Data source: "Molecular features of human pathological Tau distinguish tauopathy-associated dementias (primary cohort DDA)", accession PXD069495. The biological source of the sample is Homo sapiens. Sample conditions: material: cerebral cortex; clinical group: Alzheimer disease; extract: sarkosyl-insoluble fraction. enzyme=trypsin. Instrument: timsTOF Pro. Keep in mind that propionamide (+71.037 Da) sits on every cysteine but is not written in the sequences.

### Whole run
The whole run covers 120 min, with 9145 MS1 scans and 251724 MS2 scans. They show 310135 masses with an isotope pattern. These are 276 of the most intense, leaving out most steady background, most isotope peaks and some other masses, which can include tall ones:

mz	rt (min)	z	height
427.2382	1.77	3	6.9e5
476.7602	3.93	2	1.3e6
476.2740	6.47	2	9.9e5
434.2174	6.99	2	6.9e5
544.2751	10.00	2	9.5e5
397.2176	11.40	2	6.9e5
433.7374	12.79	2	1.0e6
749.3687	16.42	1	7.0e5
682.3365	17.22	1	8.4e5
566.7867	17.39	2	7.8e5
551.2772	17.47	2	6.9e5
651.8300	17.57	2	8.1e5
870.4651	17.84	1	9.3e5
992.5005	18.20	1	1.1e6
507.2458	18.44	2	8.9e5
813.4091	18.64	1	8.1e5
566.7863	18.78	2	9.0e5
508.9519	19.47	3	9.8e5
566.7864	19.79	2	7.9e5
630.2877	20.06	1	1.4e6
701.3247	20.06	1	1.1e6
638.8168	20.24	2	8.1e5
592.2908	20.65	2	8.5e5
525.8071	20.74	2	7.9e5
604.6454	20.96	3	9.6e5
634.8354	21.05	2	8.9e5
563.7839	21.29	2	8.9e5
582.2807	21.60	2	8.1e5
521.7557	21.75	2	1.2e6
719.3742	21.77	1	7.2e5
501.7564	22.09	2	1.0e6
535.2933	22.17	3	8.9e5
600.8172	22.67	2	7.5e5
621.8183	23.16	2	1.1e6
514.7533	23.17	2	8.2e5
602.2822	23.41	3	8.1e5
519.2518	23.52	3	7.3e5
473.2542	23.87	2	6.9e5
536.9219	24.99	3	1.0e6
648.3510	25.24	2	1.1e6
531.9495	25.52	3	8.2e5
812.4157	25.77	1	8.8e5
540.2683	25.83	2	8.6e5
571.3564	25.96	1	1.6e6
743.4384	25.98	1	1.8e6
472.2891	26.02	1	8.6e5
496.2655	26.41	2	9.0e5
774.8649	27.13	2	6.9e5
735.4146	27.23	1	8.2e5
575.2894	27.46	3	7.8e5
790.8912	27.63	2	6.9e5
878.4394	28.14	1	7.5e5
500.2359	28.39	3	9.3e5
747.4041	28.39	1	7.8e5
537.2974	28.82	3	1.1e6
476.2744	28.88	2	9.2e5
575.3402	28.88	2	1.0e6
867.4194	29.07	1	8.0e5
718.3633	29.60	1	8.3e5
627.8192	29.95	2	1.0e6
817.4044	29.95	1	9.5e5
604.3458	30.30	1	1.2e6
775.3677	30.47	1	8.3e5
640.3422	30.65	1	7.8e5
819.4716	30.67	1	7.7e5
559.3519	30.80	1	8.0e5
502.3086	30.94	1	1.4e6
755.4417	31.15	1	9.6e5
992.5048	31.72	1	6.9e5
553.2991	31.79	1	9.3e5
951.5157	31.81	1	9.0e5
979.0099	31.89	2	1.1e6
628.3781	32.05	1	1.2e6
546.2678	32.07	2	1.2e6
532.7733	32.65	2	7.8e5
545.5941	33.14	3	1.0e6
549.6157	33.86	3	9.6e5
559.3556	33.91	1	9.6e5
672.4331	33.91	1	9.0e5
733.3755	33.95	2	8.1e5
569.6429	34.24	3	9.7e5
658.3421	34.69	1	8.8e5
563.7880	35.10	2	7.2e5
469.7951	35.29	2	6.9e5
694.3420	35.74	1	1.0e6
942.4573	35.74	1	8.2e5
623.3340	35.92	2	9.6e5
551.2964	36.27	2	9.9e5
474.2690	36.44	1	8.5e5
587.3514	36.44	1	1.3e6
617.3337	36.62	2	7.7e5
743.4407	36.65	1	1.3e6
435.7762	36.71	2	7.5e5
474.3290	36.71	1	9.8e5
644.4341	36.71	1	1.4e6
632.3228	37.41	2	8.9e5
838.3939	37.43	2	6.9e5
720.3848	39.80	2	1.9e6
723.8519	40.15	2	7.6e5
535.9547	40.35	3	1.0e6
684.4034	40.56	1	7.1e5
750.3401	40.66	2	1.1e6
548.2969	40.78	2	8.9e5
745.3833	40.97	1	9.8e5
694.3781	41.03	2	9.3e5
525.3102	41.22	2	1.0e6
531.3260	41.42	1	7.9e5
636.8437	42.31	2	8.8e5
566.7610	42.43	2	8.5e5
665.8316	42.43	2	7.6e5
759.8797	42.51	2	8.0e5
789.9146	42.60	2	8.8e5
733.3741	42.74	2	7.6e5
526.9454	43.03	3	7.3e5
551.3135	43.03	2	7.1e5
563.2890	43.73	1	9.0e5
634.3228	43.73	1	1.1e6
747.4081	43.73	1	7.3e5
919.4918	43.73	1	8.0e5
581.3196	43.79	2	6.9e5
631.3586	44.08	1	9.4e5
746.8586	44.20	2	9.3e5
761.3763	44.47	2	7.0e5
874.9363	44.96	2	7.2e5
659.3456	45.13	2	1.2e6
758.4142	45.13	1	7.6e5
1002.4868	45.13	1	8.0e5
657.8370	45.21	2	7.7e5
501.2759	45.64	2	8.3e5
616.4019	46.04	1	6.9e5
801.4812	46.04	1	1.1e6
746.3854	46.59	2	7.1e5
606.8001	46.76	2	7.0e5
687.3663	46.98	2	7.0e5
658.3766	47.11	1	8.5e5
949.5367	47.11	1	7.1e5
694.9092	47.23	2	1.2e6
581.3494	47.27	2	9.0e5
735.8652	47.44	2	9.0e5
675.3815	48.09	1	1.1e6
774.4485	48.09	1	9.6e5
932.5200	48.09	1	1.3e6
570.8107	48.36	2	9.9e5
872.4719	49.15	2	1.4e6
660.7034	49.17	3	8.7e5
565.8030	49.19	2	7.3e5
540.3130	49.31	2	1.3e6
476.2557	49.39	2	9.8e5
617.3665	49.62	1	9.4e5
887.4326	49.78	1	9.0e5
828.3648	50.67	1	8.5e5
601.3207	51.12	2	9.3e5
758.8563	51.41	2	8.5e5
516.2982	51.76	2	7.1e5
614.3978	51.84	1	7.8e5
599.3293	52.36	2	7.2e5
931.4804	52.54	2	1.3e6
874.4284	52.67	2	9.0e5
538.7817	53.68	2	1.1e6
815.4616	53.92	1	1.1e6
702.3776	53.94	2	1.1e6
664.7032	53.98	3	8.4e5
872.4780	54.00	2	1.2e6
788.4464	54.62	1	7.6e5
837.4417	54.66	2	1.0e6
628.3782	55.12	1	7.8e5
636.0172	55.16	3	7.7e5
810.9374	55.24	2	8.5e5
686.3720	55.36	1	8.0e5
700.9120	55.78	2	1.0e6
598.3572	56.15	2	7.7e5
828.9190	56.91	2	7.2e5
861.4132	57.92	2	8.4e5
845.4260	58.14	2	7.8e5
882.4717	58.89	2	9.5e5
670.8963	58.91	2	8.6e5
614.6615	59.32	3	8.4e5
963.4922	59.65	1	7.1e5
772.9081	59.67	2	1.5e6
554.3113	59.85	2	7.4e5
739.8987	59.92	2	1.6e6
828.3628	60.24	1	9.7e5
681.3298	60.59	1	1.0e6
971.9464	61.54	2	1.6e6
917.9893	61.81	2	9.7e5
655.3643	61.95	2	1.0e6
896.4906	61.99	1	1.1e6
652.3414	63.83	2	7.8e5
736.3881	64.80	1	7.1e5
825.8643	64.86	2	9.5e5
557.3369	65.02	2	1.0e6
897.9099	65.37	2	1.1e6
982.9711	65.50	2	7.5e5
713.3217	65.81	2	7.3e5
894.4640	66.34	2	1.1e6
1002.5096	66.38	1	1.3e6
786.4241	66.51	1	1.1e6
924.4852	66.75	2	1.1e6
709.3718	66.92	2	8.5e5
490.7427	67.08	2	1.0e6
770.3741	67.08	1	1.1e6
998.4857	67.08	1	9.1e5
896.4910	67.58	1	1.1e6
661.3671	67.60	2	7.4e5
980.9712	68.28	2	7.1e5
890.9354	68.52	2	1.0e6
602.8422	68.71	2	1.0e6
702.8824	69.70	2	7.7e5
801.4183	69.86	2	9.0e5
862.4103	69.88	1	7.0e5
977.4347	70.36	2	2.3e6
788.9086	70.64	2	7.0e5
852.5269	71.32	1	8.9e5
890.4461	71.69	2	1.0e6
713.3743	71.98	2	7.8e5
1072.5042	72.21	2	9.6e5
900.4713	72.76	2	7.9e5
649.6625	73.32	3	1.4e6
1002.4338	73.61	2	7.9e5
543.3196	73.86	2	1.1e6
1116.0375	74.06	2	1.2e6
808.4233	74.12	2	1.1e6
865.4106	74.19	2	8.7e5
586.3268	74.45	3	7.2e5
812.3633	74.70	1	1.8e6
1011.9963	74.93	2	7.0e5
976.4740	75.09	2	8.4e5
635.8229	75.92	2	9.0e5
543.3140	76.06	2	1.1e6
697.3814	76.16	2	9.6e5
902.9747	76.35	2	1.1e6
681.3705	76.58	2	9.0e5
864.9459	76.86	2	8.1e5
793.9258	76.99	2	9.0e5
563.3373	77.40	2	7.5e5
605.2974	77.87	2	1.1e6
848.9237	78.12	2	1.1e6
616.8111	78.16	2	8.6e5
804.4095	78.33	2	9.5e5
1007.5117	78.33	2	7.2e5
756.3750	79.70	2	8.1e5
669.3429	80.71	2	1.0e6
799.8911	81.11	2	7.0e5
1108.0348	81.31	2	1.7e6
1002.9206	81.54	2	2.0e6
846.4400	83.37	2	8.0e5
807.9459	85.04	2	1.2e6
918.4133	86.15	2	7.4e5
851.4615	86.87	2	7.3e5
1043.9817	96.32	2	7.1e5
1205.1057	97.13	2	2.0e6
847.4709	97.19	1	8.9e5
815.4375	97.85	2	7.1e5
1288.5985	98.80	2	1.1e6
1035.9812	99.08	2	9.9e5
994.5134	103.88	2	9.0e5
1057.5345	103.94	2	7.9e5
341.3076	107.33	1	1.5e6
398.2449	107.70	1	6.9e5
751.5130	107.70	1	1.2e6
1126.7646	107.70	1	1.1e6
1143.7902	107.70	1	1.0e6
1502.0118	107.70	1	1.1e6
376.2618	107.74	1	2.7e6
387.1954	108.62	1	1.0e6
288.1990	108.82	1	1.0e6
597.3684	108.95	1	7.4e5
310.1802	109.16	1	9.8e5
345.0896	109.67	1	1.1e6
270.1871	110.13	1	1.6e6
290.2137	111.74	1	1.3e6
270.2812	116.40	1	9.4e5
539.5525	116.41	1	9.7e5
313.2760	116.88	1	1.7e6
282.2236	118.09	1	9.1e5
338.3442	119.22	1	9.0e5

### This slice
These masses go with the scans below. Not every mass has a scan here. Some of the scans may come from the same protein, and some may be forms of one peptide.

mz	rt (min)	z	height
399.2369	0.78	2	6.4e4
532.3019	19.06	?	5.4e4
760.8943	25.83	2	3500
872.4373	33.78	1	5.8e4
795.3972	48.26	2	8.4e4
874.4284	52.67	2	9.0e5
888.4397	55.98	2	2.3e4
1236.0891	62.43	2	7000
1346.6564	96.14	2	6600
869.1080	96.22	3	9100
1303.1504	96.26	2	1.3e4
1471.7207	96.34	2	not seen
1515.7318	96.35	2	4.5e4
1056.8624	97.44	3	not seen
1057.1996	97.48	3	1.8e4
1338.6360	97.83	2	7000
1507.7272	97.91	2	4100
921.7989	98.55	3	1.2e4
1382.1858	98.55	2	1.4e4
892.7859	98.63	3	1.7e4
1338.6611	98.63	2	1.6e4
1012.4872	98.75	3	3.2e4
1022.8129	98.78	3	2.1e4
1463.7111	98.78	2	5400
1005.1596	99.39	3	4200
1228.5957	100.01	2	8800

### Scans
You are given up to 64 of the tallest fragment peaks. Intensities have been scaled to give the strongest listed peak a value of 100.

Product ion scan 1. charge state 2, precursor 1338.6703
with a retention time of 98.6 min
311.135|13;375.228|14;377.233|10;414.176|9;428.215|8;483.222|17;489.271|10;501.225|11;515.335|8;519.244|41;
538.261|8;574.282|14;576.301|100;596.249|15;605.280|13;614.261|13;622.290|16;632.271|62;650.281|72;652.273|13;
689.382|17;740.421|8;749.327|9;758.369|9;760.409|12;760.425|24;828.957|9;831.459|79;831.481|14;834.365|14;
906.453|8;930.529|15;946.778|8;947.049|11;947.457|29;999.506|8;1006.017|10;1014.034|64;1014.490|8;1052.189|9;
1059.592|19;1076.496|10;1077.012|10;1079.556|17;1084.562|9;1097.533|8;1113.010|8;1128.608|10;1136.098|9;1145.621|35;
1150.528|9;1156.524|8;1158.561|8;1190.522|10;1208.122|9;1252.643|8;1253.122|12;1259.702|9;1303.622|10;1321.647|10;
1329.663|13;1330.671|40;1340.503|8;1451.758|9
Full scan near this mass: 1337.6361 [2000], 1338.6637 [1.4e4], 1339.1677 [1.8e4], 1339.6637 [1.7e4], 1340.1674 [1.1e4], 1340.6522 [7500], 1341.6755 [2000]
Fragment assignments: 375.228 is y3 +DLK; 489.271 is y4 +N; 576.301 is y5 +S; 689.382 is y6 +I; 760.425 is y7 +A; 831.459 is y8 +A; 930.529 is y9 +V; 1145.621 is y11 +SQ; 1014.034 is y19^2; 1079.556 is y20^2 +M; 1136.098 is y21^2 +L; 1208.122 is y23^2 +GS; 519.244 is b6; 650.281 is b7 +M; 834.365 is b9 +PS; 947.457 is b10 +L; 1076.496 is b11 +E; 1190.522 is b12 +N; 1303.622 is b13 +L; 1128.608 is y11-NH3; 501.225 is b6-H2O; 632.271 is b7-H2O; 622.290 is a7; 1329.663 is p-H2O^2
Likeliest peptide: SSSGSLMPSLENLDLSQVAAISNDLK
Match confidence: very strong, 99%
Source protein: Neurofilament light polypeptide (NEFL, P07196)

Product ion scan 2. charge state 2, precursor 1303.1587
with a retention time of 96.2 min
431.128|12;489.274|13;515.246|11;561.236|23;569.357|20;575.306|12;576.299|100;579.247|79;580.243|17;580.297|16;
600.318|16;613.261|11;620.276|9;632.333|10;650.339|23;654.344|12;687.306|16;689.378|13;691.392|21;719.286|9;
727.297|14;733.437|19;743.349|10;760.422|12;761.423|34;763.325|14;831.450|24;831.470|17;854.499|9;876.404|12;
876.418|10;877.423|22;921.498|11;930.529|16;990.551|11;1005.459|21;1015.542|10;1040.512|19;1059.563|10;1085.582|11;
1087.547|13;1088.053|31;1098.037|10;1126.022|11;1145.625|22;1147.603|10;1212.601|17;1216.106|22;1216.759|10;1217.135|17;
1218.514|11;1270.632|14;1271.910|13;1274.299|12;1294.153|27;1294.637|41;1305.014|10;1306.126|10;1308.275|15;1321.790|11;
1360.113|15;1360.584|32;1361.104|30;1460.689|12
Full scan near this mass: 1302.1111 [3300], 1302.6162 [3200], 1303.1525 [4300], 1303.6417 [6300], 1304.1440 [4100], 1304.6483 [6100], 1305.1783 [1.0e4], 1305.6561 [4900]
Against scan 1, this peptide measures about 71.02 Da lighter. The peaks in common include scan 1's y4, y5, y6, y7, y8, y9 and y11. Moved by the same mass: that scan's b7 to 579.247 (b6 here), b9 to 763.325 (b8 here), b10 to 876.418 (b9 here), b11 to 1005.459 (b10 here).
Fragment assignments: 489.274 is y4; 576.299 is y5 +S; 689.378 is y6 +I; 760.422 is y7 +A; 831.450 is y8 +A; 930.529 is y9 +V; 1145.625 is y11 +SQ; 1087.547 is y20^2; 1216.106 is y23^2 +GSL; 579.247 is b6; 763.325 is b8 +PS; 876.418 is b9 +L; 1005.459 is b10 +E; 1460.689 is b14; 515.246 is b6-CH4SO; 561.236 is b6-H2O; 1294.153 is p-H2O^2; 1294.637 is p-NH3^2; 654.344 is PSLENL internal; 1088.053 is y20^2 M+1
Likeliest peptide: SSGSLM(+15.99)PSLENLDLSQVAAISNDLK
Match confidence: very strong, 99%
Source protein: Neurofilament light polypeptide (NEFL, P07196)

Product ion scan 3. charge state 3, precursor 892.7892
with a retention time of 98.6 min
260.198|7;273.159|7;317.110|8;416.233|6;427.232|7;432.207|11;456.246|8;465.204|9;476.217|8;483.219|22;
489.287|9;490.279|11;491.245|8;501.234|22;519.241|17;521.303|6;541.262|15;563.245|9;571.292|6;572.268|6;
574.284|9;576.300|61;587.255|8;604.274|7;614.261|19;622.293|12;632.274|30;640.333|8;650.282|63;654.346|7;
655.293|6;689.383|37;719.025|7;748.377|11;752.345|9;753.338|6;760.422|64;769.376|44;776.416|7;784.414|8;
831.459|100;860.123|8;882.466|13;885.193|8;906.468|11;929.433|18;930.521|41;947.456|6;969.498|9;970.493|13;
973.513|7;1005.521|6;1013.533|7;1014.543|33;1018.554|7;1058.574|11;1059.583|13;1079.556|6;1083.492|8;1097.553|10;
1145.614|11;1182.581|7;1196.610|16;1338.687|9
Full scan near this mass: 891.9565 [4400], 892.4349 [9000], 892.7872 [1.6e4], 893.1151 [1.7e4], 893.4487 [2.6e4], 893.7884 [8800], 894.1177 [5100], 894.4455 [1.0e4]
The same neutral mass as scan 1, in a different charge state and at about the same time. Shared peaks include scan 1's b10, y5, y6, y7, y8, y9, y11 and y20^2.
Fragment assignments: 260.198 is y2 +LK; 576.300 is y5 +SND; 689.383 is y6 +I; 760.422 is y7 +A; 831.459 is y8 +A; 416.233 is y8^2; 930.521 is y9 +V; 1058.574 is y10 +Q; 1145.614 is y11 +S; 1079.556 is y20^2; 519.241 is b6; 650.282 is b7 +M; 947.456 is b10 +PSL; 1005.521 is y19-NH3^2; 501.234 is b6-H2O; 632.274 is b7-H2O; 929.433 is b10-H2O; 491.245 is a6; 317.110 is SND internal; 456.246 is NLDL internal; 541.262 is PSLEN internal; 654.346 is PSLENL internal; 1059.583 is y10 M+1
Likeliest peptide: SSSGSLMPSLENLDLSQVAAISNDLK
Match confidence: strong, 90%
Source protein: Neurofilament light polypeptide (NEFL, P07196)

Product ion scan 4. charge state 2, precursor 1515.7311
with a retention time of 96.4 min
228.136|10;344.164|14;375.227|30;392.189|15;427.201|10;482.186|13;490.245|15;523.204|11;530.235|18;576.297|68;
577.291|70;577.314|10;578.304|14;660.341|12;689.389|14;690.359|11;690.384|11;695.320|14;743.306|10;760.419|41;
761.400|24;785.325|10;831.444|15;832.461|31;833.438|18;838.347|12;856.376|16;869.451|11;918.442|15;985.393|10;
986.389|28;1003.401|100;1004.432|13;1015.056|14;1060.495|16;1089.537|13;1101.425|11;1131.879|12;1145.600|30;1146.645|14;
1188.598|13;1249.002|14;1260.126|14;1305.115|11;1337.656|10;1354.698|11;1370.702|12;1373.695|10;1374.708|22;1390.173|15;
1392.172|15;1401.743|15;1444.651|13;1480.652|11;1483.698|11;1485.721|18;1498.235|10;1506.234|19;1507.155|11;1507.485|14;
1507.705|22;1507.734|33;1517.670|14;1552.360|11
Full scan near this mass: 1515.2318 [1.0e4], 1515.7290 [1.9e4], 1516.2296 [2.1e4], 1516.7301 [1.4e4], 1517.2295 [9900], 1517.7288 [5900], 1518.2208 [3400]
Fragment assignments: 375.227 is y3 +DLK; 576.297 is y5 +SN; 689.389 is y6 +I; 760.419 is y7 +A; 831.444 is y8 +A; 1145.600 is y11 +SQV; 1260.126 is y24^2; 856.376 is b9; 1003.401 is b10 +M(+15.99); 838.347 is b9-H2O; 985.393 is b10-H2O
Likeliest peptide: SYSSSSGSLM(+15.99)PSLEN(+0.98)LDLSQVAAISNDLK
Match confidence: weak, 40%
Runners-up: SYSSSSGSLM(+15.99)PSLENLDLSQ(+0.98)VAAISNDLK, very weak, 15%; SYSSSSGSLM(+15.99)PSLENLDLSQVAAISNDLK selected as M+1, very weak, 5%; SYSSSSGSLM(+15.99)PSLENLDLSQVAAISN(+0.98)DLK, very weak, 5%
Source protein: Neurofilament light polypeptide (NEFL, P07196), if the peptide is right

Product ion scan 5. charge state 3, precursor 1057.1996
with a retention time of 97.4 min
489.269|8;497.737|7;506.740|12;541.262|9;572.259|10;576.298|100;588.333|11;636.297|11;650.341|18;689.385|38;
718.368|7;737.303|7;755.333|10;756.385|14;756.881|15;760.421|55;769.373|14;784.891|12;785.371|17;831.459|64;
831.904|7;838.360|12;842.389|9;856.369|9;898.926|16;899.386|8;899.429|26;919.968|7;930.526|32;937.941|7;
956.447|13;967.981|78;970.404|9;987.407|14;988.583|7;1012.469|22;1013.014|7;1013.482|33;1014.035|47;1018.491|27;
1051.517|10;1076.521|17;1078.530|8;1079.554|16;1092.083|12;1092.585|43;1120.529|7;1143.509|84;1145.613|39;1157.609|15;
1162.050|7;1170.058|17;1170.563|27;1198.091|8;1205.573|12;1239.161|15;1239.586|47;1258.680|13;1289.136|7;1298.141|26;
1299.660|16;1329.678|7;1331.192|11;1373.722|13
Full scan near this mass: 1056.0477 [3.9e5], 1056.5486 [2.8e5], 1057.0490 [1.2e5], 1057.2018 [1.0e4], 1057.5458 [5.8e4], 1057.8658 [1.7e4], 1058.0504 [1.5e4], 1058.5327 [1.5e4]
Relative to scan 3, the neutral mass is about 493.23 Da heavier. Recurring here: scan 3's y5, y6, y7, y8, y9, y11 and y20^2. Shifted by that mass: that scan's b6 to 1012.469 (b10 here), b7 to 1143.509 (b11 here).
Fragment assignments: 489.269 is y4; 576.298 is y5 +S; 689.385 is y6 +I; 760.421 is y7 +A; 831.459 is y8 +A; 930.526 is y9 +V; 1145.613 is y11 +SQ; 1373.722 is y13 +DL; 1014.035 is y19^2; 1079.554 is y20^2 +M; 755.333 is b7; 899.386 is b9 +GS; 1012.469 is b10 +L; 506.740 is b10^2; 1143.509 is b11 +M; 572.259 is b11^2; 785.371 is b15^2; 842.389 is b16^2 +N; 898.926 is b17^2 +L; 956.447 is b18^2 +D; 1120.529 is b21^2 +LSQ; 1170.058 is b22^2 +V; 1205.573 is b23^2 +A; 1329.678 is y26-H2O^2; 497.737 is b10-H2O^2; 1289.136 is b25-NH3^2; 1051.517 is p-NH3^3; 541.262 is PSLEN internal; 899.429 is b17^2 M+1; 1170.563 is b22^2 M+1
Likeliest peptide: RSYSSSSGSLMPSLENLDLSQVAAISNDLK
Match confidence: very strong, 99%
Source protein: Neurofilament light polypeptide (NEFL, P07196)

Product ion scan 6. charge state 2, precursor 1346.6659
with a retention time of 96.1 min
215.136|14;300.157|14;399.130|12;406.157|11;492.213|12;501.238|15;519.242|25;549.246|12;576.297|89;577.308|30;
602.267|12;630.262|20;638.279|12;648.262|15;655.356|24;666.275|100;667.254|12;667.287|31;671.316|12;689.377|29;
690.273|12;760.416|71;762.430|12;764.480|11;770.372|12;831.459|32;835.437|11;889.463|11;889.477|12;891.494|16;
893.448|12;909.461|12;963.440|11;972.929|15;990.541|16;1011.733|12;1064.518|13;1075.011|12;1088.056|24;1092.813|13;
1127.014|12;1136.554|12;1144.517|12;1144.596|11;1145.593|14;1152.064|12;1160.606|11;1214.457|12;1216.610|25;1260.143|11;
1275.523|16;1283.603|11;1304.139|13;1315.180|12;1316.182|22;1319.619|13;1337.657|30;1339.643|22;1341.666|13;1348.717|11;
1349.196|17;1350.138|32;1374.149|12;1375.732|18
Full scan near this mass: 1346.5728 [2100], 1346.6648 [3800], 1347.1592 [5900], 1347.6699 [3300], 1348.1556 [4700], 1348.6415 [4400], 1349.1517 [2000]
Against scan 3, the neutral mass is about 15.97 Da heavier. Shared peaks include scan 3's b6, y5, y6, y7 and y8. Moved by the same mass: that scan's b10 to 963.440.
Fragment assignments: 576.297 is y5; 689.377 is y6 +I; 760.416 is y7 +A; 831.459 is y8 +A; 406.157 is b5; 519.242 is b6 +L; 666.275 is b7 +M(+15.99); 963.440 is b10 +PSL; 1319.619 is b13 +ENL; 501.238 is b6-H2O; 648.262 is b7-H2O; 638.279 is a7; 1337.657 is p-H2O^2
Likeliest peptide: SSSGSLM(+15.99)PSLENLDLSQVAAISNDLK
Match confidence: strong, 90%
Source protein: Neurofilament light polypeptide (NEFL, P07196)

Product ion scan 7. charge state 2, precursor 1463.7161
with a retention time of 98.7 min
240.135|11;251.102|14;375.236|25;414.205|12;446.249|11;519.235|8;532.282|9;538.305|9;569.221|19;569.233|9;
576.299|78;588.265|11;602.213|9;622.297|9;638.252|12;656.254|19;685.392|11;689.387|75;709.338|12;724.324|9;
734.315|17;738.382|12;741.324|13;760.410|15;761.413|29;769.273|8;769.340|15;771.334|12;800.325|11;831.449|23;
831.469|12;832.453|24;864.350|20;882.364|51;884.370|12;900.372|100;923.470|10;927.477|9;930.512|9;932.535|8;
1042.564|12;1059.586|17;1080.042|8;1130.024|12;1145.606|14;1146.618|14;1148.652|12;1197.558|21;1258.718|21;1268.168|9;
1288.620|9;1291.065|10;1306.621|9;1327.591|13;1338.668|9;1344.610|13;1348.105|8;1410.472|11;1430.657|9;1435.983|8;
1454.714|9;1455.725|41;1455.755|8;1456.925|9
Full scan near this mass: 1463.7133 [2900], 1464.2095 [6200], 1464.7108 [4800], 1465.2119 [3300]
Compared with scan 5, the neutral mass is about 243.16 Da lighter. The peaks in common include scan 5's y5, y6, y7, y8, y9 and y11.
Fragment assignments: 576.299 is y5; 689.387 is y6 +I; 760.410 is y7 +A; 831.449 is y8 +A; 930.512 is y9 +V; 1145.606 is y11 +SQ; 1258.718 is y12 +L; 1338.668 is y26^2; 251.102 is b2 +YS; 569.221 is b6; 656.254 is b7 +S; 769.340 is b8 +L; 900.372 is b9 +M; 1197.558 is b12 +PSL; 638.252 is b7-H2O; 882.364 is b9-H2O; 1454.714 is p-H2O^2; 832.453 is y8 M+1; 1146.618 is y11 M+1
Likeliest peptide: YSSSSGSLMPSLENLDLSQVAAISNDLK
Match confidence: strong, 90%
Source protein: Neurofilament light polypeptide (NEFL, P07196)

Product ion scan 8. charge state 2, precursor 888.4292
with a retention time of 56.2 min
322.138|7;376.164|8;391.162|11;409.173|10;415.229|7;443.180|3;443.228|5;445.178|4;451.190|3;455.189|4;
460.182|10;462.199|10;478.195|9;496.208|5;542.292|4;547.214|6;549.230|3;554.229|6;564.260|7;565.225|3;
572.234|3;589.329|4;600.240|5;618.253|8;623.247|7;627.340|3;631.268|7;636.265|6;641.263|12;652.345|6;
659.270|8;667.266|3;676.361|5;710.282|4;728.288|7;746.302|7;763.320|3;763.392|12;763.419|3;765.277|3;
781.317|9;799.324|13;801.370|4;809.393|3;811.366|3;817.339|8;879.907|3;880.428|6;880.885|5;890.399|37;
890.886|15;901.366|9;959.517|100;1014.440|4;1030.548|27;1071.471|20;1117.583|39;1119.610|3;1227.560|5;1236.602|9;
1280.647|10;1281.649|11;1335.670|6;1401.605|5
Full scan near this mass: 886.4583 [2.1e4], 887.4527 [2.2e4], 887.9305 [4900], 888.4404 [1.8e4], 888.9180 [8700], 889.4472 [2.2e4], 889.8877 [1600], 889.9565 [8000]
Fragment assignments: 589.329 is y5; 676.361 is y6 +S; 763.392 is y7 +S; 959.517 is y9 +PV; 1030.548 is y10 +A; 1117.583 is y11 +S; 1280.647 is y12 +Y; 809.393 is y15^2 +YSS; 322.138 is b3 +SAY; 409.173 is b4 +S; 496.208 is b5 +S; 659.270 is b6 +Y; 746.302 is b7 +S; 817.339 is b8 +A; 391.162 is b4-H2O; 478.195 is b5-H2O; 641.263 is b6-H2O; 728.288 is b7-H2O; 799.324 is b8-H2O; 631.268 is a6; 879.907 is p-NH3^2; 1281.649 is y12 M+1
Likeliest peptide: SAYSSYSAPVSSS(+27.99)LSVR
Match confidence: weak, 40%
Runners-up: SAYSSYSAPVSSSLS(+27.99)VR, weak, 40%
The fragments leave the site open.
Source protein: Neurofilament light polypeptide (NEFL, P07196)

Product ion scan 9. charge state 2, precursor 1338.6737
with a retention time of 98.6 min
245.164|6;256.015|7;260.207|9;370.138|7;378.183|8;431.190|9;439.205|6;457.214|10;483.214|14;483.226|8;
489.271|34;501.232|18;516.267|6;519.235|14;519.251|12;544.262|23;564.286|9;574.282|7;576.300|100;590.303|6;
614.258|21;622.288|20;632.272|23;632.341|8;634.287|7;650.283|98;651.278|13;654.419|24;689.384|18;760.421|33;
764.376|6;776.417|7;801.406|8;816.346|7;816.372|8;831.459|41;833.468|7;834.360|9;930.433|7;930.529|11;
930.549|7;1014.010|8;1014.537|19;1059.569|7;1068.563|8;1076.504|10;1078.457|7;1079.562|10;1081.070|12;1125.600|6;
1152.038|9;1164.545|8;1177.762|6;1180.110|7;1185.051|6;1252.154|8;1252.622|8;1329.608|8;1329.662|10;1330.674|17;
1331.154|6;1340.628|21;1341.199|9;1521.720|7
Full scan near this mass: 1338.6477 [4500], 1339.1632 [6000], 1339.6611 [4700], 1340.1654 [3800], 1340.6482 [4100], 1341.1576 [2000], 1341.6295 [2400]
The same precursor as scan 1 and at about the same time. Recurring here: scan 1's b11, y4, y5, y6, y7, y8, y9 and y20^2.
Fragment assignments: 489.271 is y4; 576.300 is y5 +S; 689.384 is y6 +I; 760.421 is y7 +A; 831.459 is y8 +A; 930.529 is y9 +V; 1079.562 is y20^2; 519.235 is b6; 650.283 is b7 +M; 834.360 is b9 +PS; 1076.504 is b11 +LE; 501.232 is b6-H2O; 632.272 is b7-H2O; 816.346 is b9-H2O; 622.288 is a7; 1329.662 is p-H2O^2
Likeliest peptide: SSSGSLMPSLENLDLSQVAAISNDLK
Match confidence: strong, 90%
Source protein: Neurofilament light polypeptide (NEFL, P07196)

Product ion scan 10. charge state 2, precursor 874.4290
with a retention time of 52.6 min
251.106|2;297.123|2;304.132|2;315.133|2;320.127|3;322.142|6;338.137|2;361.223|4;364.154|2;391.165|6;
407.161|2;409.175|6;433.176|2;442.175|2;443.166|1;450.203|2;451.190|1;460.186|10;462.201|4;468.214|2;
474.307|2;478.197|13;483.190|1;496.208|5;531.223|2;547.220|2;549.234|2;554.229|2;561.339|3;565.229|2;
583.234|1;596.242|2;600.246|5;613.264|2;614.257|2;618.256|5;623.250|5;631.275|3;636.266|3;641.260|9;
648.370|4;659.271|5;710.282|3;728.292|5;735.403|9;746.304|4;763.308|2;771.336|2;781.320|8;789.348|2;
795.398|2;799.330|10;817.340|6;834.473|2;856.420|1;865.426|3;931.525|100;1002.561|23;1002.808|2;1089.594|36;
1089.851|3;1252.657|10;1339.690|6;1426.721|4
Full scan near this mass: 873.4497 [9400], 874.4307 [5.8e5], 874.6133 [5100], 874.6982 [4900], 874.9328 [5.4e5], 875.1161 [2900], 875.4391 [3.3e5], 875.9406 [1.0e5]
Fragment assignments: 361.223 is y3 +SVR; 474.307 is y4 +L; 561.339 is y5 +S; 648.370 is y6 +S; 735.403 is y7 +S; 834.473 is y8 +V; 931.525 is y9 +P; 1002.561 is y10 +A; 1089.594 is y11 +S; 1252.657 is y12 +Y; 1339.690 is y13 +S; 1426.721 is y14 +S; 795.398 is y15^2 +Y; 322.142 is b3 +SAY; 409.175 is b4 +S; 496.208 is b5 +S; 659.271 is b6 +Y; 746.304 is b7 +S; 817.340 is b8 +A; 304.132 is b3-H2O; 391.165 is b4-H2O; 478.197 is b5-H2O; 641.260 is b6-H2O; 728.292 is b7-H2O; 799.330 is b8-H2O; 468.214 is a5; 631.275 is a6; 789.348 is a8; 865.426 is p-H2O^2; 251.106 is YS internal; 320.127 is YSS-H2O internal; 338.137 is YSS internal
Likeliest peptide: SAYSSYSAPVSSSLSVR
Match confidence: very strong, 99%
Source protein: Neurofilament light polypeptide (NEFL, P07196)

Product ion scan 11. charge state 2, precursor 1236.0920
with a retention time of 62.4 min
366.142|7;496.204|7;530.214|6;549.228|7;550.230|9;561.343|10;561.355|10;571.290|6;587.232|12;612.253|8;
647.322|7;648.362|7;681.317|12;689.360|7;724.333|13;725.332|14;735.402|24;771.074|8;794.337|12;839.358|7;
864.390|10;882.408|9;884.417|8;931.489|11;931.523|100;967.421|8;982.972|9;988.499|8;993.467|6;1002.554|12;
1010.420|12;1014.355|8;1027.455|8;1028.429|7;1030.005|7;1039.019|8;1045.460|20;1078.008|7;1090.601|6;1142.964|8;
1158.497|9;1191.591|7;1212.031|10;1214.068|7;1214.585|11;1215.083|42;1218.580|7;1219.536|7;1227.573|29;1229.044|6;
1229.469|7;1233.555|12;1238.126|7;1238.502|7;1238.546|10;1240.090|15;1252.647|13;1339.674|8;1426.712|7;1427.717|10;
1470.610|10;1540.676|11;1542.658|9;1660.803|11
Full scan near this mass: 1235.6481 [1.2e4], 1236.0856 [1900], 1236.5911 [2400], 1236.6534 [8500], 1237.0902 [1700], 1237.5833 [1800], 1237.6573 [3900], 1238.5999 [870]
Against scan 10, this peptide measures about 723.33 Da heavier. The peaks in common include scan 10's y5, y6, y7, y9, y10, y12, y13 and y14. Moved by the same mass: scan 10's b3 to 1045.460 (b10 here), b5 to 1219.536 (b12 here), b8 to 1540.676 (b15 here).
Fragment assignments: 561.343 is y5; 648.362 is y6 +S; 735.402 is y7 +S; 931.523 is y9 +PV; 1002.554 is y10 +A; 1252.647 is y12 +YS; 1339.674 is y13 +S; 1426.712 is y14 +S; 1660.803 is y16 +AY; 988.499 is y19^2 +AR(+0.98)S; 1039.019 is y20^2 +T; 496.204 is b5; 724.333 is b7 +AR(+0.98); 882.408 is b9 +SA; 1045.460 is b10 +Y; 1219.536 is b12 +SS; 1540.676 is b15 +YSA; 1030.005 is y20-H2O^2; 549.228 is b6-H2O; 794.337 is b8-NH3; 864.390 is b9-H2O; 1027.455 is b10-H2O; 1028.429 is b10-NH3; 1227.573 is p-NH3^2; 1427.717 is y14 M+1
Likeliest peptide: SGYSTAR(+0.98)SAYSSYSAPVSSSLSVR
Match confidence: strong, 90%
Source protein: Neurofilament light polypeptide (NEFL, P07196)

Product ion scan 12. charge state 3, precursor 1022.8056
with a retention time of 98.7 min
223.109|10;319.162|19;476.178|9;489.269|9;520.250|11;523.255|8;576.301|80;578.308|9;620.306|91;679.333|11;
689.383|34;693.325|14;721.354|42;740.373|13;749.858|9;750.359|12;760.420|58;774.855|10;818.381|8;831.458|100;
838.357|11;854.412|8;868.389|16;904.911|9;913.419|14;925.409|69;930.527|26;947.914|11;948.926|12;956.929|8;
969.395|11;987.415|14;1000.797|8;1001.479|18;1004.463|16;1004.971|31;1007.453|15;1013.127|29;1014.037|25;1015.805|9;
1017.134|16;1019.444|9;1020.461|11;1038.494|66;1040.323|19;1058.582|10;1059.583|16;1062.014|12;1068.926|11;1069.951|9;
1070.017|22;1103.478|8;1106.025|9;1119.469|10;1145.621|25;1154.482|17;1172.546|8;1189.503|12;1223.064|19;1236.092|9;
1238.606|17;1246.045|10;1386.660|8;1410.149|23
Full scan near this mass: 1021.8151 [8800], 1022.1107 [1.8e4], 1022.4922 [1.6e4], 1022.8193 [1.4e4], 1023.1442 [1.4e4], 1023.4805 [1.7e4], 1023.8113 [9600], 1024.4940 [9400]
Fragment assignments: 489.269 is y4; 576.301 is y5 +S; 689.383 is y6 +I; 760.420 is y7 +A; 831.458 is y8 +A; 930.527 is y9 +V; 1058.582 is y10 +Q; 1145.621 is y11 +S; 1106.025 is y20^2; 987.415 is b10; 838.357 is b9-H2O; 969.395 is b10-H2O; 223.109 is a2; 1017.134 is p-NH3^3
Likeliest peptide: SYSSSSGSLMPSLENLDLSQVAAISNDLK with an iron(III) ion in place of three protons (+52.911 Da) (unlocalised)
Match confidence: weak, 40%
Source protein: Neurofilament light polypeptide (NEFL, P07196), if the peptide is right

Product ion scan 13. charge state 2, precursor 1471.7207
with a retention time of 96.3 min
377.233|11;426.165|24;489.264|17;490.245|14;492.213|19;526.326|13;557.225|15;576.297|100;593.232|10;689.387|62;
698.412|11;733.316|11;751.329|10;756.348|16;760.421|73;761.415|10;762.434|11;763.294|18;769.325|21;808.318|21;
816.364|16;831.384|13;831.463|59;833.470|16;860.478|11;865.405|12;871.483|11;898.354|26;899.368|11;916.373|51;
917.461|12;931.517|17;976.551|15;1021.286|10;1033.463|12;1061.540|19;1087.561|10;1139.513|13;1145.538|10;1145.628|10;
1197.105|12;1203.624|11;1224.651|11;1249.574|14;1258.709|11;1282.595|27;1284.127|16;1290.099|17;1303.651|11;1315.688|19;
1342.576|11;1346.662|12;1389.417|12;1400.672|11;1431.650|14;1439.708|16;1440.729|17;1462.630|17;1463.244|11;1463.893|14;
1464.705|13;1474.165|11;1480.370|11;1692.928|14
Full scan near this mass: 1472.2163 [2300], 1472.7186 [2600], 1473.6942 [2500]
Relative to scan 7, the neutral mass is about 16.01 Da heavier. Shared peaks include that scan's b8, y5, y6, y7, y8, y11 and y12. Moved by the same mass, divided by the ion's charge: that scan's b9 to 916.373, y26^2 to 1346.662.
Fragment assignments: 489.264 is y4; 576.297 is y5 +S; 689.387 is y6 +I; 760.421 is y7 +A; 831.463 is y8 +A; 1145.628 is y11 +SQV; 1258.709 is y12 +L; 1087.561 is y20^2; 1346.662 is y26^2; 769.325 is b8; 916.373 is b9 +M(+15.99); 1342.576 is b13; 751.329 is b8-H2O; 898.354 is b9-H2O
Likeliest peptide: YSSSSGSLM(+15.99)PSLENLDLSQVAAISNDLK
Match confidence: strong, 90%
Source protein: Neurofilament light polypeptide (NEFL, P07196)

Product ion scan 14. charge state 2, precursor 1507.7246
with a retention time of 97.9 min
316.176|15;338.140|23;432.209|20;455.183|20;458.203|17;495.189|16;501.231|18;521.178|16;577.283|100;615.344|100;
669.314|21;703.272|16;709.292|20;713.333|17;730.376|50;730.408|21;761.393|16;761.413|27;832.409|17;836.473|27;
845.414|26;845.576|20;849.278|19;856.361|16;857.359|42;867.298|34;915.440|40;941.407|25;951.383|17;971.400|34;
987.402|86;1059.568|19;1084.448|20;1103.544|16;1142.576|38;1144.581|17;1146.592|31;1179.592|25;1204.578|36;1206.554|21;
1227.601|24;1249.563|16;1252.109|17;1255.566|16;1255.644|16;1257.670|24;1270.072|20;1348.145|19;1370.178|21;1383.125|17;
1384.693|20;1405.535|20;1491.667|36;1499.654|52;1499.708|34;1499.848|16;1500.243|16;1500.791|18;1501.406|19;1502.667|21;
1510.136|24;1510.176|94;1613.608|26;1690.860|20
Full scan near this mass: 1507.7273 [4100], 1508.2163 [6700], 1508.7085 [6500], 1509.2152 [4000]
Fragment assignments: no ion series assigned
Likeliest peptide: unknown

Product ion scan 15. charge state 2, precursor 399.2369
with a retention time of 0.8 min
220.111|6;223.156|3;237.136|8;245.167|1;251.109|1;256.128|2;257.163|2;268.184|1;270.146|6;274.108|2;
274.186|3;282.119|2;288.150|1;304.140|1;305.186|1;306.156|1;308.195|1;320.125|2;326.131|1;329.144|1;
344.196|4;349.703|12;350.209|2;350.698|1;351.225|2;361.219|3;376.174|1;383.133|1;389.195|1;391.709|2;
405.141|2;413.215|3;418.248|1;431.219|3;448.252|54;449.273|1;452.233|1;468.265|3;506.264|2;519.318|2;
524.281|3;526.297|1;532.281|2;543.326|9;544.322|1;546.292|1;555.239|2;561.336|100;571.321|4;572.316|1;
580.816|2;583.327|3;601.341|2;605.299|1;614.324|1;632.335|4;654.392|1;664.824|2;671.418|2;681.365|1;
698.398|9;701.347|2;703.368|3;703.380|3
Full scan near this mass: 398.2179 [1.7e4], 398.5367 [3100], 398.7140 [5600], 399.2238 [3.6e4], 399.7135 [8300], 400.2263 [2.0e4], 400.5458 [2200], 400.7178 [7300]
Fragment assignments: 274.186 is y2 +VR; 361.219 is y3 +S; 448.252 is y4 +S; 561.336 is y5 +I; 698.398 is y6 +H; 349.703 is y6^2; 237.136 is b2 +VH; 524.281 is b5 +ISS; 257.163 is y2-NH3; 344.196 is y3-NH3; 431.219 is y4-NH3; 543.326 is y5-H2O; 681.365 is y6-NH3; 506.264 is b5-H2O
Likeliest peptide: VHISSVR
Match confidence: very strong, 99%
Source protein: Neurofilament light polypeptide (NEFL, P07196)

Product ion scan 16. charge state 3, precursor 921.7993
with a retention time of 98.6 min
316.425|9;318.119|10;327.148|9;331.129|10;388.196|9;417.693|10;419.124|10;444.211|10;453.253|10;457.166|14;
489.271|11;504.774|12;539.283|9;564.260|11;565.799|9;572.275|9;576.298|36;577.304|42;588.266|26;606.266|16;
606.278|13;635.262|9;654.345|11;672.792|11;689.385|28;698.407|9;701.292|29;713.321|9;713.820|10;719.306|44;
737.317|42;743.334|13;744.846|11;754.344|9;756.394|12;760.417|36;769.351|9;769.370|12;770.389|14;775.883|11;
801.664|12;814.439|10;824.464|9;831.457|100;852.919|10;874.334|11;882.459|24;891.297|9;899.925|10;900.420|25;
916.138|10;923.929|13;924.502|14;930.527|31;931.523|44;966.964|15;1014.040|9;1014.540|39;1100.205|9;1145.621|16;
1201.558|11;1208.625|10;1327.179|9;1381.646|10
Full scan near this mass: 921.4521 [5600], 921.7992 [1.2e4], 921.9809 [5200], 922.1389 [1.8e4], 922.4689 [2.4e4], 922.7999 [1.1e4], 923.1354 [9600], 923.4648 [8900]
Compared with scan 3, this peptide measures about 87.03 Da heavier. The peaks in common include scan 3's y5, y6, y7, y8, y9 and y11. Moved by the same mass: that scan's b6 to 606.278 (b7 here), b7 to 737.317 (b8 here).
Fragment assignments: 489.271 is y4; 576.298 is y5 +S; 689.385 is y6 +I; 760.417 is y7 +A; 831.457 is y8 +A; 930.527 is y9 +V; 1145.621 is y11 +SQ; 1014.040 is y19^2; 606.278 is b7; 737.317 is b8 +M; 814.439 is y8-NH3; 331.129 is b4-H2O; 588.266 is b7-H2O; 719.306 is b8-H2O; 916.138 is p-NH3^3; 444.211 is SLEN internal; 654.345 is PSLENL internal
Likeliest peptide: SSSSGSLMPSLENLDLSQVAAISNDLK
Match confidence: strong, 90%
Source protein: Neurofilament light polypeptide (NEFL, P07196)

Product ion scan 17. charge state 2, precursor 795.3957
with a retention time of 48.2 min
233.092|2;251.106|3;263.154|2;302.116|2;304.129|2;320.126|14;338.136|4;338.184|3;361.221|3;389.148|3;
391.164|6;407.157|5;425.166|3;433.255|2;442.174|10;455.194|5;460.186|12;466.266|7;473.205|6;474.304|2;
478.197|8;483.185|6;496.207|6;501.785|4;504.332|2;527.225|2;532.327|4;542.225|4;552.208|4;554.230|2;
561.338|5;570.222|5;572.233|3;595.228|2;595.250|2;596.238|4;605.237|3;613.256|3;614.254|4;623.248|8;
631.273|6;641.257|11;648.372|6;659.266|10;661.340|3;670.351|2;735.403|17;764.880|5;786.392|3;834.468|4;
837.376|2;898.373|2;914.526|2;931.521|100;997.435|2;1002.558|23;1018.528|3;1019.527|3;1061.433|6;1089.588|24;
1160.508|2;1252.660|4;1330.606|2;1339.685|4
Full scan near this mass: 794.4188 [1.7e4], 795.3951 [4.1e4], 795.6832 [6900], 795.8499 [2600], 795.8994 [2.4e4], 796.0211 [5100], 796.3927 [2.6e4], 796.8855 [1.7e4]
Relative to scan 10, the neutral mass is about 158.07 Da lighter. Shared peaks include scan 10's y6, y7, y8, y9, y10, y11, y12 and y13. Shifted by that mass: that scan's b4 to 251.106 (b2 here), b5 to 338.136 (b3 here), b8 to 659.266 (b6 here).
Fragment assignments: 361.221 is y3 +SVR; 474.304 is y4 +L; 561.338 is y5 +S; 648.372 is y6 +S; 735.403 is y7 +S; 834.468 is y8 +V; 931.521 is y9 +P; 466.266 is y9^2; 1002.558 is y10 +A; 501.785 is y10^2; 1089.588 is y11 +S; 1252.660 is y12 +Y; 1339.685 is y13 +S; 670.351 is y13^2; 251.106 is b2 +YS; 338.136 is b3 +S; 659.266 is b6 +YSA; 661.340 is y13-H2O^2; 233.092 is b2-H2O; 320.126 is b3-H2O; 483.185 is b4-H2O; 570.222 is b5-H2O; 641.257 is b6-H2O; 837.376 is b8-H2O; 631.273 is a6; 786.392 is p-H2O^2; 425.166 is SSYS internal
Likeliest peptide: YSSYSAPVSSSLSVR
Match confidence: very strong, 99%
Source protein: Neurofilament light polypeptide (NEFL, P07196)

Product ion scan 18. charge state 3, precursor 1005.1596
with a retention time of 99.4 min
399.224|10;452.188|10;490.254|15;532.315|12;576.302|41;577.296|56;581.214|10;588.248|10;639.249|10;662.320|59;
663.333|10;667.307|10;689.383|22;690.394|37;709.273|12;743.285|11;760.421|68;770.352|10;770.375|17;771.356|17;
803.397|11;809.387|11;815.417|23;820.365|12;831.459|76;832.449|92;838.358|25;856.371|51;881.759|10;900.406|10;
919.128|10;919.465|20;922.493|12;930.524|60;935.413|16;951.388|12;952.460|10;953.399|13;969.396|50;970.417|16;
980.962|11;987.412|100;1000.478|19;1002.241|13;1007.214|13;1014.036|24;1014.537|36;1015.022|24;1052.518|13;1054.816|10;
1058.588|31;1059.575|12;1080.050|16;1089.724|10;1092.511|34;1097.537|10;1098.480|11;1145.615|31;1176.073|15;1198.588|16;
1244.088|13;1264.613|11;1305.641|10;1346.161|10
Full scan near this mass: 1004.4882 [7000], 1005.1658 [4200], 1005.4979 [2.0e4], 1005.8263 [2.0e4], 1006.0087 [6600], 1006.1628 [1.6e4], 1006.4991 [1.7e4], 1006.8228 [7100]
Relative to scan 7, the neutral mass is about 87.04 Da heavier. Shared peaks include scan 7's y5, y6, y7, y8, y9 and y11. Shifted by that mass: that scan's b7 to 743.285 (b8 here), b8 to 856.371 (b9 here), b9 to 987.412 (b10 here).
Fragment assignments: 576.302 is y5; 689.383 is y6 +I; 760.421 is y7 +A; 831.459 is y8 +A; 930.524 is y9 +V; 1058.588 is y10 +Q; 1145.615 is y11 +S; 1014.036 is y19^2; 743.285 is b8; 856.371 is b9 +L; 987.412 is b10 +M; 581.214 is b6-H2O; 838.358 is b9-H2O; 969.396 is b10-H2O; 1014.537 is y19^2 M+1
Likeliest peptide: SYSSSSGSLMPSLENLDLSQVAAISNDLK
Match confidence: strong, 90%
Source protein: Neurofilament light polypeptide (NEFL, P07196)

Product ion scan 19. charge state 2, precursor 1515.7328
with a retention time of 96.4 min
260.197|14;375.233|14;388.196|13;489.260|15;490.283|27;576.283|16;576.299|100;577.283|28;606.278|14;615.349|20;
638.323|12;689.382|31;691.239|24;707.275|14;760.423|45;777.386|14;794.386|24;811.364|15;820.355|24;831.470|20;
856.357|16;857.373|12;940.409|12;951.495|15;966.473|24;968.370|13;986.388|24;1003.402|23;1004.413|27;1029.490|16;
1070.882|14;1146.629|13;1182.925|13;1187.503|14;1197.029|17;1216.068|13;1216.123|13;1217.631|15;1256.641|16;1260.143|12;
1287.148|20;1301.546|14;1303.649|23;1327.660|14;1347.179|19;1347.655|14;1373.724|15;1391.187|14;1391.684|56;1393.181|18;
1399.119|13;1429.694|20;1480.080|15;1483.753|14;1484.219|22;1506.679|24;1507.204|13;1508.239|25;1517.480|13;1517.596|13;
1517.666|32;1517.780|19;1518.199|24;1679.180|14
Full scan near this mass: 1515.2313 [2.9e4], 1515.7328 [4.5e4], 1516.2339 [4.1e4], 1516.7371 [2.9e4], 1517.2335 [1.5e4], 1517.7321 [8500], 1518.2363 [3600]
Compared with scan 18, this peptide measures about 16.99 Da heavier. Recurring here: scan 18's b9, y5, y6, y7 and y8.
Fragment assignments: 260.197 is y2 +LK; 489.260 is y4 +ND; 576.299 is y5 +S; 689.382 is y6 +I; 760.423 is y7 +A; 831.470 is y8 +A; 1373.724 is y13; 1260.143 is y24^2; 1303.649 is y25^2 +S; 1347.179 is y26^2 +S; 856.357 is b9; 1003.402 is b10 +M(+15.99); 1187.503 is b12 +PS; 1507.204 is p-NH3^2; 1004.413 is b10 M+1
Likeliest peptide: SYSSSSGSLM(+15.99)PSLEN(+0.98)LDLSQVAAISNDLK
Match confidence: weak, 55%
Runners-up: SYSSSSGSLM(+15.99)PSLENLDLSQVAAISNDLK selected as M+1, very weak, 25%
A deamidated peptide is hard to tell from a heavier isotope of the unmodified one.
Source protein: Neurofilament light polypeptide (NEFL, P07196), if the peptide is right

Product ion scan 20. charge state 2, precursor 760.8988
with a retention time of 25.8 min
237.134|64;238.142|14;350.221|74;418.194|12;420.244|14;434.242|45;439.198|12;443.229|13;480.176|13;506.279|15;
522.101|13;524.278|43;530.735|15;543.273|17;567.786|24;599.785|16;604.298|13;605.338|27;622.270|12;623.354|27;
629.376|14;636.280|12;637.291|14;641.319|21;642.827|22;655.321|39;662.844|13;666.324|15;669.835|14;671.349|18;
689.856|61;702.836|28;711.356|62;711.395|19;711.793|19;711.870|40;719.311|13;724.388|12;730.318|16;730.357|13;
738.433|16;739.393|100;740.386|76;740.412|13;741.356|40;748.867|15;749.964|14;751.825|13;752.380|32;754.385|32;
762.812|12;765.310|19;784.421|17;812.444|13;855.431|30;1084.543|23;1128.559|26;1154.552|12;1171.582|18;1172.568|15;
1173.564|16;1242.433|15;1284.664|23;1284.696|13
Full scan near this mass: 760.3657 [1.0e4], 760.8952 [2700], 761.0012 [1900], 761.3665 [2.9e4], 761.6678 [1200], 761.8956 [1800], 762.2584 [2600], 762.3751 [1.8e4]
Compared with scan 15, the neutral mass is about 723.32 Da heavier. Recurring here: scan 15's b2 and b5. Moved by the same mass, divided by the ion's charge: scan 15's y3 to 1084.543 (y10 here), y4 to 1171.582 (y11 here), y5 to 1284.664 (y12 here), y6^2 to 711.356 (y13^2 here).
Fragment assignments: 434.242 is y4; 741.356 is y7 +SGY; 1084.543 is y10 +SVR(+0.98); 1171.582 is y11 +S; 1284.664 is y12 +I; 642.827 is y12^2; 711.356 is y13^2 +H; 237.134 is b2 +VH; 350.221 is b3 +I; 524.278 is b5 +SS; 623.354 is b6 +V; 637.291 is y6-NH3; 1154.552 is y11-NH3; 702.836 is y13-NH3^2; 506.279 is b5-H2O; 605.338 is b6-H2O; 752.380 is p-NH3^2
Likeliest peptide: VHISSVR(+0.98)SGYSTAR
Match confidence: strong, 90%
Source protein: Neurofilament light polypeptide (NEFL, P07196)

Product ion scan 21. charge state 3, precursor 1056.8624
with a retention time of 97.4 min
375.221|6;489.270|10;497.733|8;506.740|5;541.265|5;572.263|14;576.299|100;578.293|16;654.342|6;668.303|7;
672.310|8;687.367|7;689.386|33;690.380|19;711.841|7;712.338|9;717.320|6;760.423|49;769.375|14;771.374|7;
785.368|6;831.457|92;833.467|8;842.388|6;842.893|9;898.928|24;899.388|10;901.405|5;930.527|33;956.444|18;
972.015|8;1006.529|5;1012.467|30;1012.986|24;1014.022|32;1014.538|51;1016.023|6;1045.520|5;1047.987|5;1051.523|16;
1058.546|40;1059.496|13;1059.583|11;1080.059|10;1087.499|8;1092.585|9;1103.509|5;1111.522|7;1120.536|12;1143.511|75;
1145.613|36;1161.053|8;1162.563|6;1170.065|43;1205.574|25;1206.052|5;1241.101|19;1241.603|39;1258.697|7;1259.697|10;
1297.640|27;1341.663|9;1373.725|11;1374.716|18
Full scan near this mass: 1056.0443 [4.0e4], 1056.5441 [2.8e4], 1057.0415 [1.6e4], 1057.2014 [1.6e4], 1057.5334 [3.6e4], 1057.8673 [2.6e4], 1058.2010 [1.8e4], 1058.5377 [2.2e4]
Fragment assignments: 375.221 is y3 +DLK; 489.270 is y4 +N; 576.299 is y5 +S; 689.386 is y6 +I; 760.423 is y7 +A; 831.457 is y8 +A; 930.527 is y9 +V; 1145.613 is y11 +SQ; 1258.697 is y12 +L; 1373.725 is y13 +D; 687.367 is y13^2; 668.303 is b6; 899.388 is b9 +SGS; 1012.467 is b10 +L; 506.740 is b10^2; 1143.511 is b11 +M; 572.263 is b11^2; 672.310 is b13^2 +P(+15.99)S; 497.733 is b10-H2O^2; 1161.053 is b22-NH3^2; 1259.697 is y12 M+1
Likeliest peptide: RSYSSSSGSLMP(+15.99)SLEN(-17.03)LDLSQVAAISNDLK
Match confidence: weak, 40%
Source protein: Neurofilament light polypeptide (NEFL, P07196), if the peptide is right

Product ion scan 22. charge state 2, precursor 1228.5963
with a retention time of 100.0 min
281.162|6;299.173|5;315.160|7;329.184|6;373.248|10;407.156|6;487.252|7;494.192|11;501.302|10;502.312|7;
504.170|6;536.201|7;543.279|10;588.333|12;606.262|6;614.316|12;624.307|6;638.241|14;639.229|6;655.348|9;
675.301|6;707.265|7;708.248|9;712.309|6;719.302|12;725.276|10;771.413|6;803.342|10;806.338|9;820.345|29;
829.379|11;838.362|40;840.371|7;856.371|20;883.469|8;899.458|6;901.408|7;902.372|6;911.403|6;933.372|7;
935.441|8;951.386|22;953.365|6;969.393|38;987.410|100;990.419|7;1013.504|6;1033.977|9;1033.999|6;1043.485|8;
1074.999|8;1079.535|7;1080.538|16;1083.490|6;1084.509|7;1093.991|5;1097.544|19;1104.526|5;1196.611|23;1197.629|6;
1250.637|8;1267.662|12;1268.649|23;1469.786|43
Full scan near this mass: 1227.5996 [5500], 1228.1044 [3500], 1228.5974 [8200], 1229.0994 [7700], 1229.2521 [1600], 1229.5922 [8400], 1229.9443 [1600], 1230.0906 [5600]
Compared with scan 18, this peptide measures about 557.28 Da lighter. Shared peaks include that scan's b9 and b10. Moved by the same mass: scan 18's y9 to 373.248 (y4 here), y10 to 501.302 (y5 here), y11 to 588.333 (y6 here).
Fragment assignments: 373.248 is y4; 501.302 is y5 +Q; 588.333 is y6 +S; 1469.786 is y14; 856.371 is b9; 987.410 is b10 +M; 1268.649 is y12-NH3; 407.156 is b4-H2O; 494.192 is b5-H2O; 638.241 is b7-H2O; 725.276 is b8-H2O; 838.362 is b9-H2O; 969.393 is b10-H2O; 299.173 is QVA internal; 329.184 is LSQ internal
Likeliest peptide: SYSSSSGSLMPSLENLDLSQVAAI
Match confidence: weak, 60%
Source protein: Neurofilament light polypeptide (NEFL, P07196), if the peptide is right

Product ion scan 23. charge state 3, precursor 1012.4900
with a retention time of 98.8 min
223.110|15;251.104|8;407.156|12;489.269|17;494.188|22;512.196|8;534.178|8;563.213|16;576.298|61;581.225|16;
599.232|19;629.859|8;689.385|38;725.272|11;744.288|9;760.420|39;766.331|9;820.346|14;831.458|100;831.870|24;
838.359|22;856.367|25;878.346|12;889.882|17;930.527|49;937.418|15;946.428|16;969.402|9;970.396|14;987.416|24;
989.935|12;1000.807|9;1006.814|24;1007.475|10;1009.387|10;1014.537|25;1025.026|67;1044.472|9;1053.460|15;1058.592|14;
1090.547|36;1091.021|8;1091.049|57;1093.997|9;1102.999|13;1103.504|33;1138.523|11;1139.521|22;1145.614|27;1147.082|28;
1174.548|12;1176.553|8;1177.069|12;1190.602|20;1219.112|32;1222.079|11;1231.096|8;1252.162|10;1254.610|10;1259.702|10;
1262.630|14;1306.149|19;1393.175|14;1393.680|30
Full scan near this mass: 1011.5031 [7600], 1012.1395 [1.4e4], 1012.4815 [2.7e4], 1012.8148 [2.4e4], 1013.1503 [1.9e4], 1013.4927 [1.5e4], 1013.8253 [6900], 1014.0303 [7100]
Compared with scan 18, this peptide measures about 21.99 Da heavier. Shared peaks include that scan's b10, y5, y6, y7, y8, y9, y10 and y11. Moved by the same mass, divided by the ion's charge: that scan's y19^2 to 1025.026.
Fragment assignments: 489.269 is y4; 576.298 is y5 +S; 689.385 is y6 +I; 760.420 is y7 +A; 831.458 is y8 +A; 930.527 is y9 +V; 1058.592 is y10 +Q; 1145.614 is y11 +S; 629.859 is y12^2 +L; 1025.026 is y19^2; 1090.547 is y20^2 +M; 1147.082 is y21^2 +L; 1190.602 is y22^2 +S; 1219.112 is y23^2 +G; 1262.630 is y24^2 +S; 1306.149 is y25^2 +S; 1393.175 is y27^2 +SS; 251.104 is b2 +SY; 512.196 is b5 +SSS; 599.232 is b6 +S; 856.367 is b9 +GSL; 987.416 is b10 +M; 407.156 is b4-H2O; 494.188 is b5-H2O; 581.225 is b6-H2O; 725.272 is b8-H2O; 838.359 is b9-H2O; 969.402 is b10-H2O; 223.110 is a2; 1006.814 is p-NH3^3; 1091.049 is y20^2 M+1; 1393.680 is y27^2 M+1
Likeliest peptide: SYSSSSGSLMPSLENLDLSQVAAISNDLK with a sodium ion in place of a proton (+21.982 Da) (unlocalised)
Match confidence: strong, 90%
Source protein: Neurofilament light polypeptide (NEFL, P07196)

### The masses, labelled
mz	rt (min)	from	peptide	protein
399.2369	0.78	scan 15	VHISSVR	NEFL
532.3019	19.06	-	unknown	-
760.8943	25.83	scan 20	VHISSVR(+0.98)SGYSTAR	NEFL
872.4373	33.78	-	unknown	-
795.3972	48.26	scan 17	YSSYSAPVSSSLSVR	NEFL
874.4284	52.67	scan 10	SAYSSYSAPVSSSLSVR	NEFL
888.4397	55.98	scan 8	SAYSSYSAPVSSS(+27.99)LSVR (site uncertain)	NEFL
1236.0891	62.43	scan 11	SGYSTAR(+0.98)SAYSSYSAPVSSSLSVR	NEFL
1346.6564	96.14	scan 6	SSSGSLM(+15.99)PSLENLDLSQVAAISNDLK	NEFL
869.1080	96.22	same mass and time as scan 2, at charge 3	SSGSLM(+15.99)PSLENLDLSQVAAISNDLK	NEFL
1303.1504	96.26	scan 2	SSGSLM(+15.99)PSLENLDLSQVAAISNDLK	NEFL
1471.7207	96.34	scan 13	YSSSSGSLM(+15.99)PSLENLDLSQVAAISNDLK	NEFL
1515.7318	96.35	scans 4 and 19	SYSSSSGSLM(+15.99)PSLEN(+0.98)LDLSQVAAISNDLK (uncertain)	NEFL, if the peptide is right
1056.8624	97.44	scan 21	RSYSSSSGSLMP(+15.99)SLEN(-17.03)LDLSQVAAISNDLK (only a guess)	NEFL, if the peptide is right
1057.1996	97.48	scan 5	RSYSSSSGSLMPSLENLDLSQVAAISNDLK	NEFL
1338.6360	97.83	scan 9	SSSGSLMPSLENLDLSQVAAISNDLK	NEFL
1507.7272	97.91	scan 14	unknown	-
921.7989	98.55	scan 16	SSSSGSLMPSLENLDLSQVAAISNDLK	NEFL
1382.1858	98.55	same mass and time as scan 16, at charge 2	SSSSGSLMPSLENLDLSQVAAISNDLK	NEFL
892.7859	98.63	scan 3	SSSGSLMPSLENLDLSQVAAISNDLK	NEFL
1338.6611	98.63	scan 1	SSSGSLMPSLENLDLSQVAAISNDLK	NEFL
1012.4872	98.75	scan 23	SYSSSSGSLMPSLENLDLSQVAAISNDLK and a sodium ion in place of a proton (+21.982 Da), position not fixed by the fragments	NEFL
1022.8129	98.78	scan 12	SYSSSSGSLMPSLENLDLSQVAAISNDLK + an iron(III) ion in place of three protons (+52.911 Da) (site open) (only a guess)	NEFL, if the peptide is right
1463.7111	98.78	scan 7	YSSSSGSLMPSLENLDLSQVAAISNDLK	NEFL
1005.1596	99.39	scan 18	SYSSSSGSLMPSLENLDLSQVAAISNDLK	NEFL
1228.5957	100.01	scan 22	SYSSSSGSLMPSLENLDLSQVAAI (uncertain)	NEFL, if the peptide is right

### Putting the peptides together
- Scans 1, 2, 3, 5, 6, 7, 8, 9, 10, 11, 13, 15, 16, 17, 18, 20 and 23: 11 peptides of Neurofilament light polypeptide (NEFL, P07196). These scans cover residues 24-84 of its 543 residues. Scans 4, 12, 19, 21 and 22 may belong here too.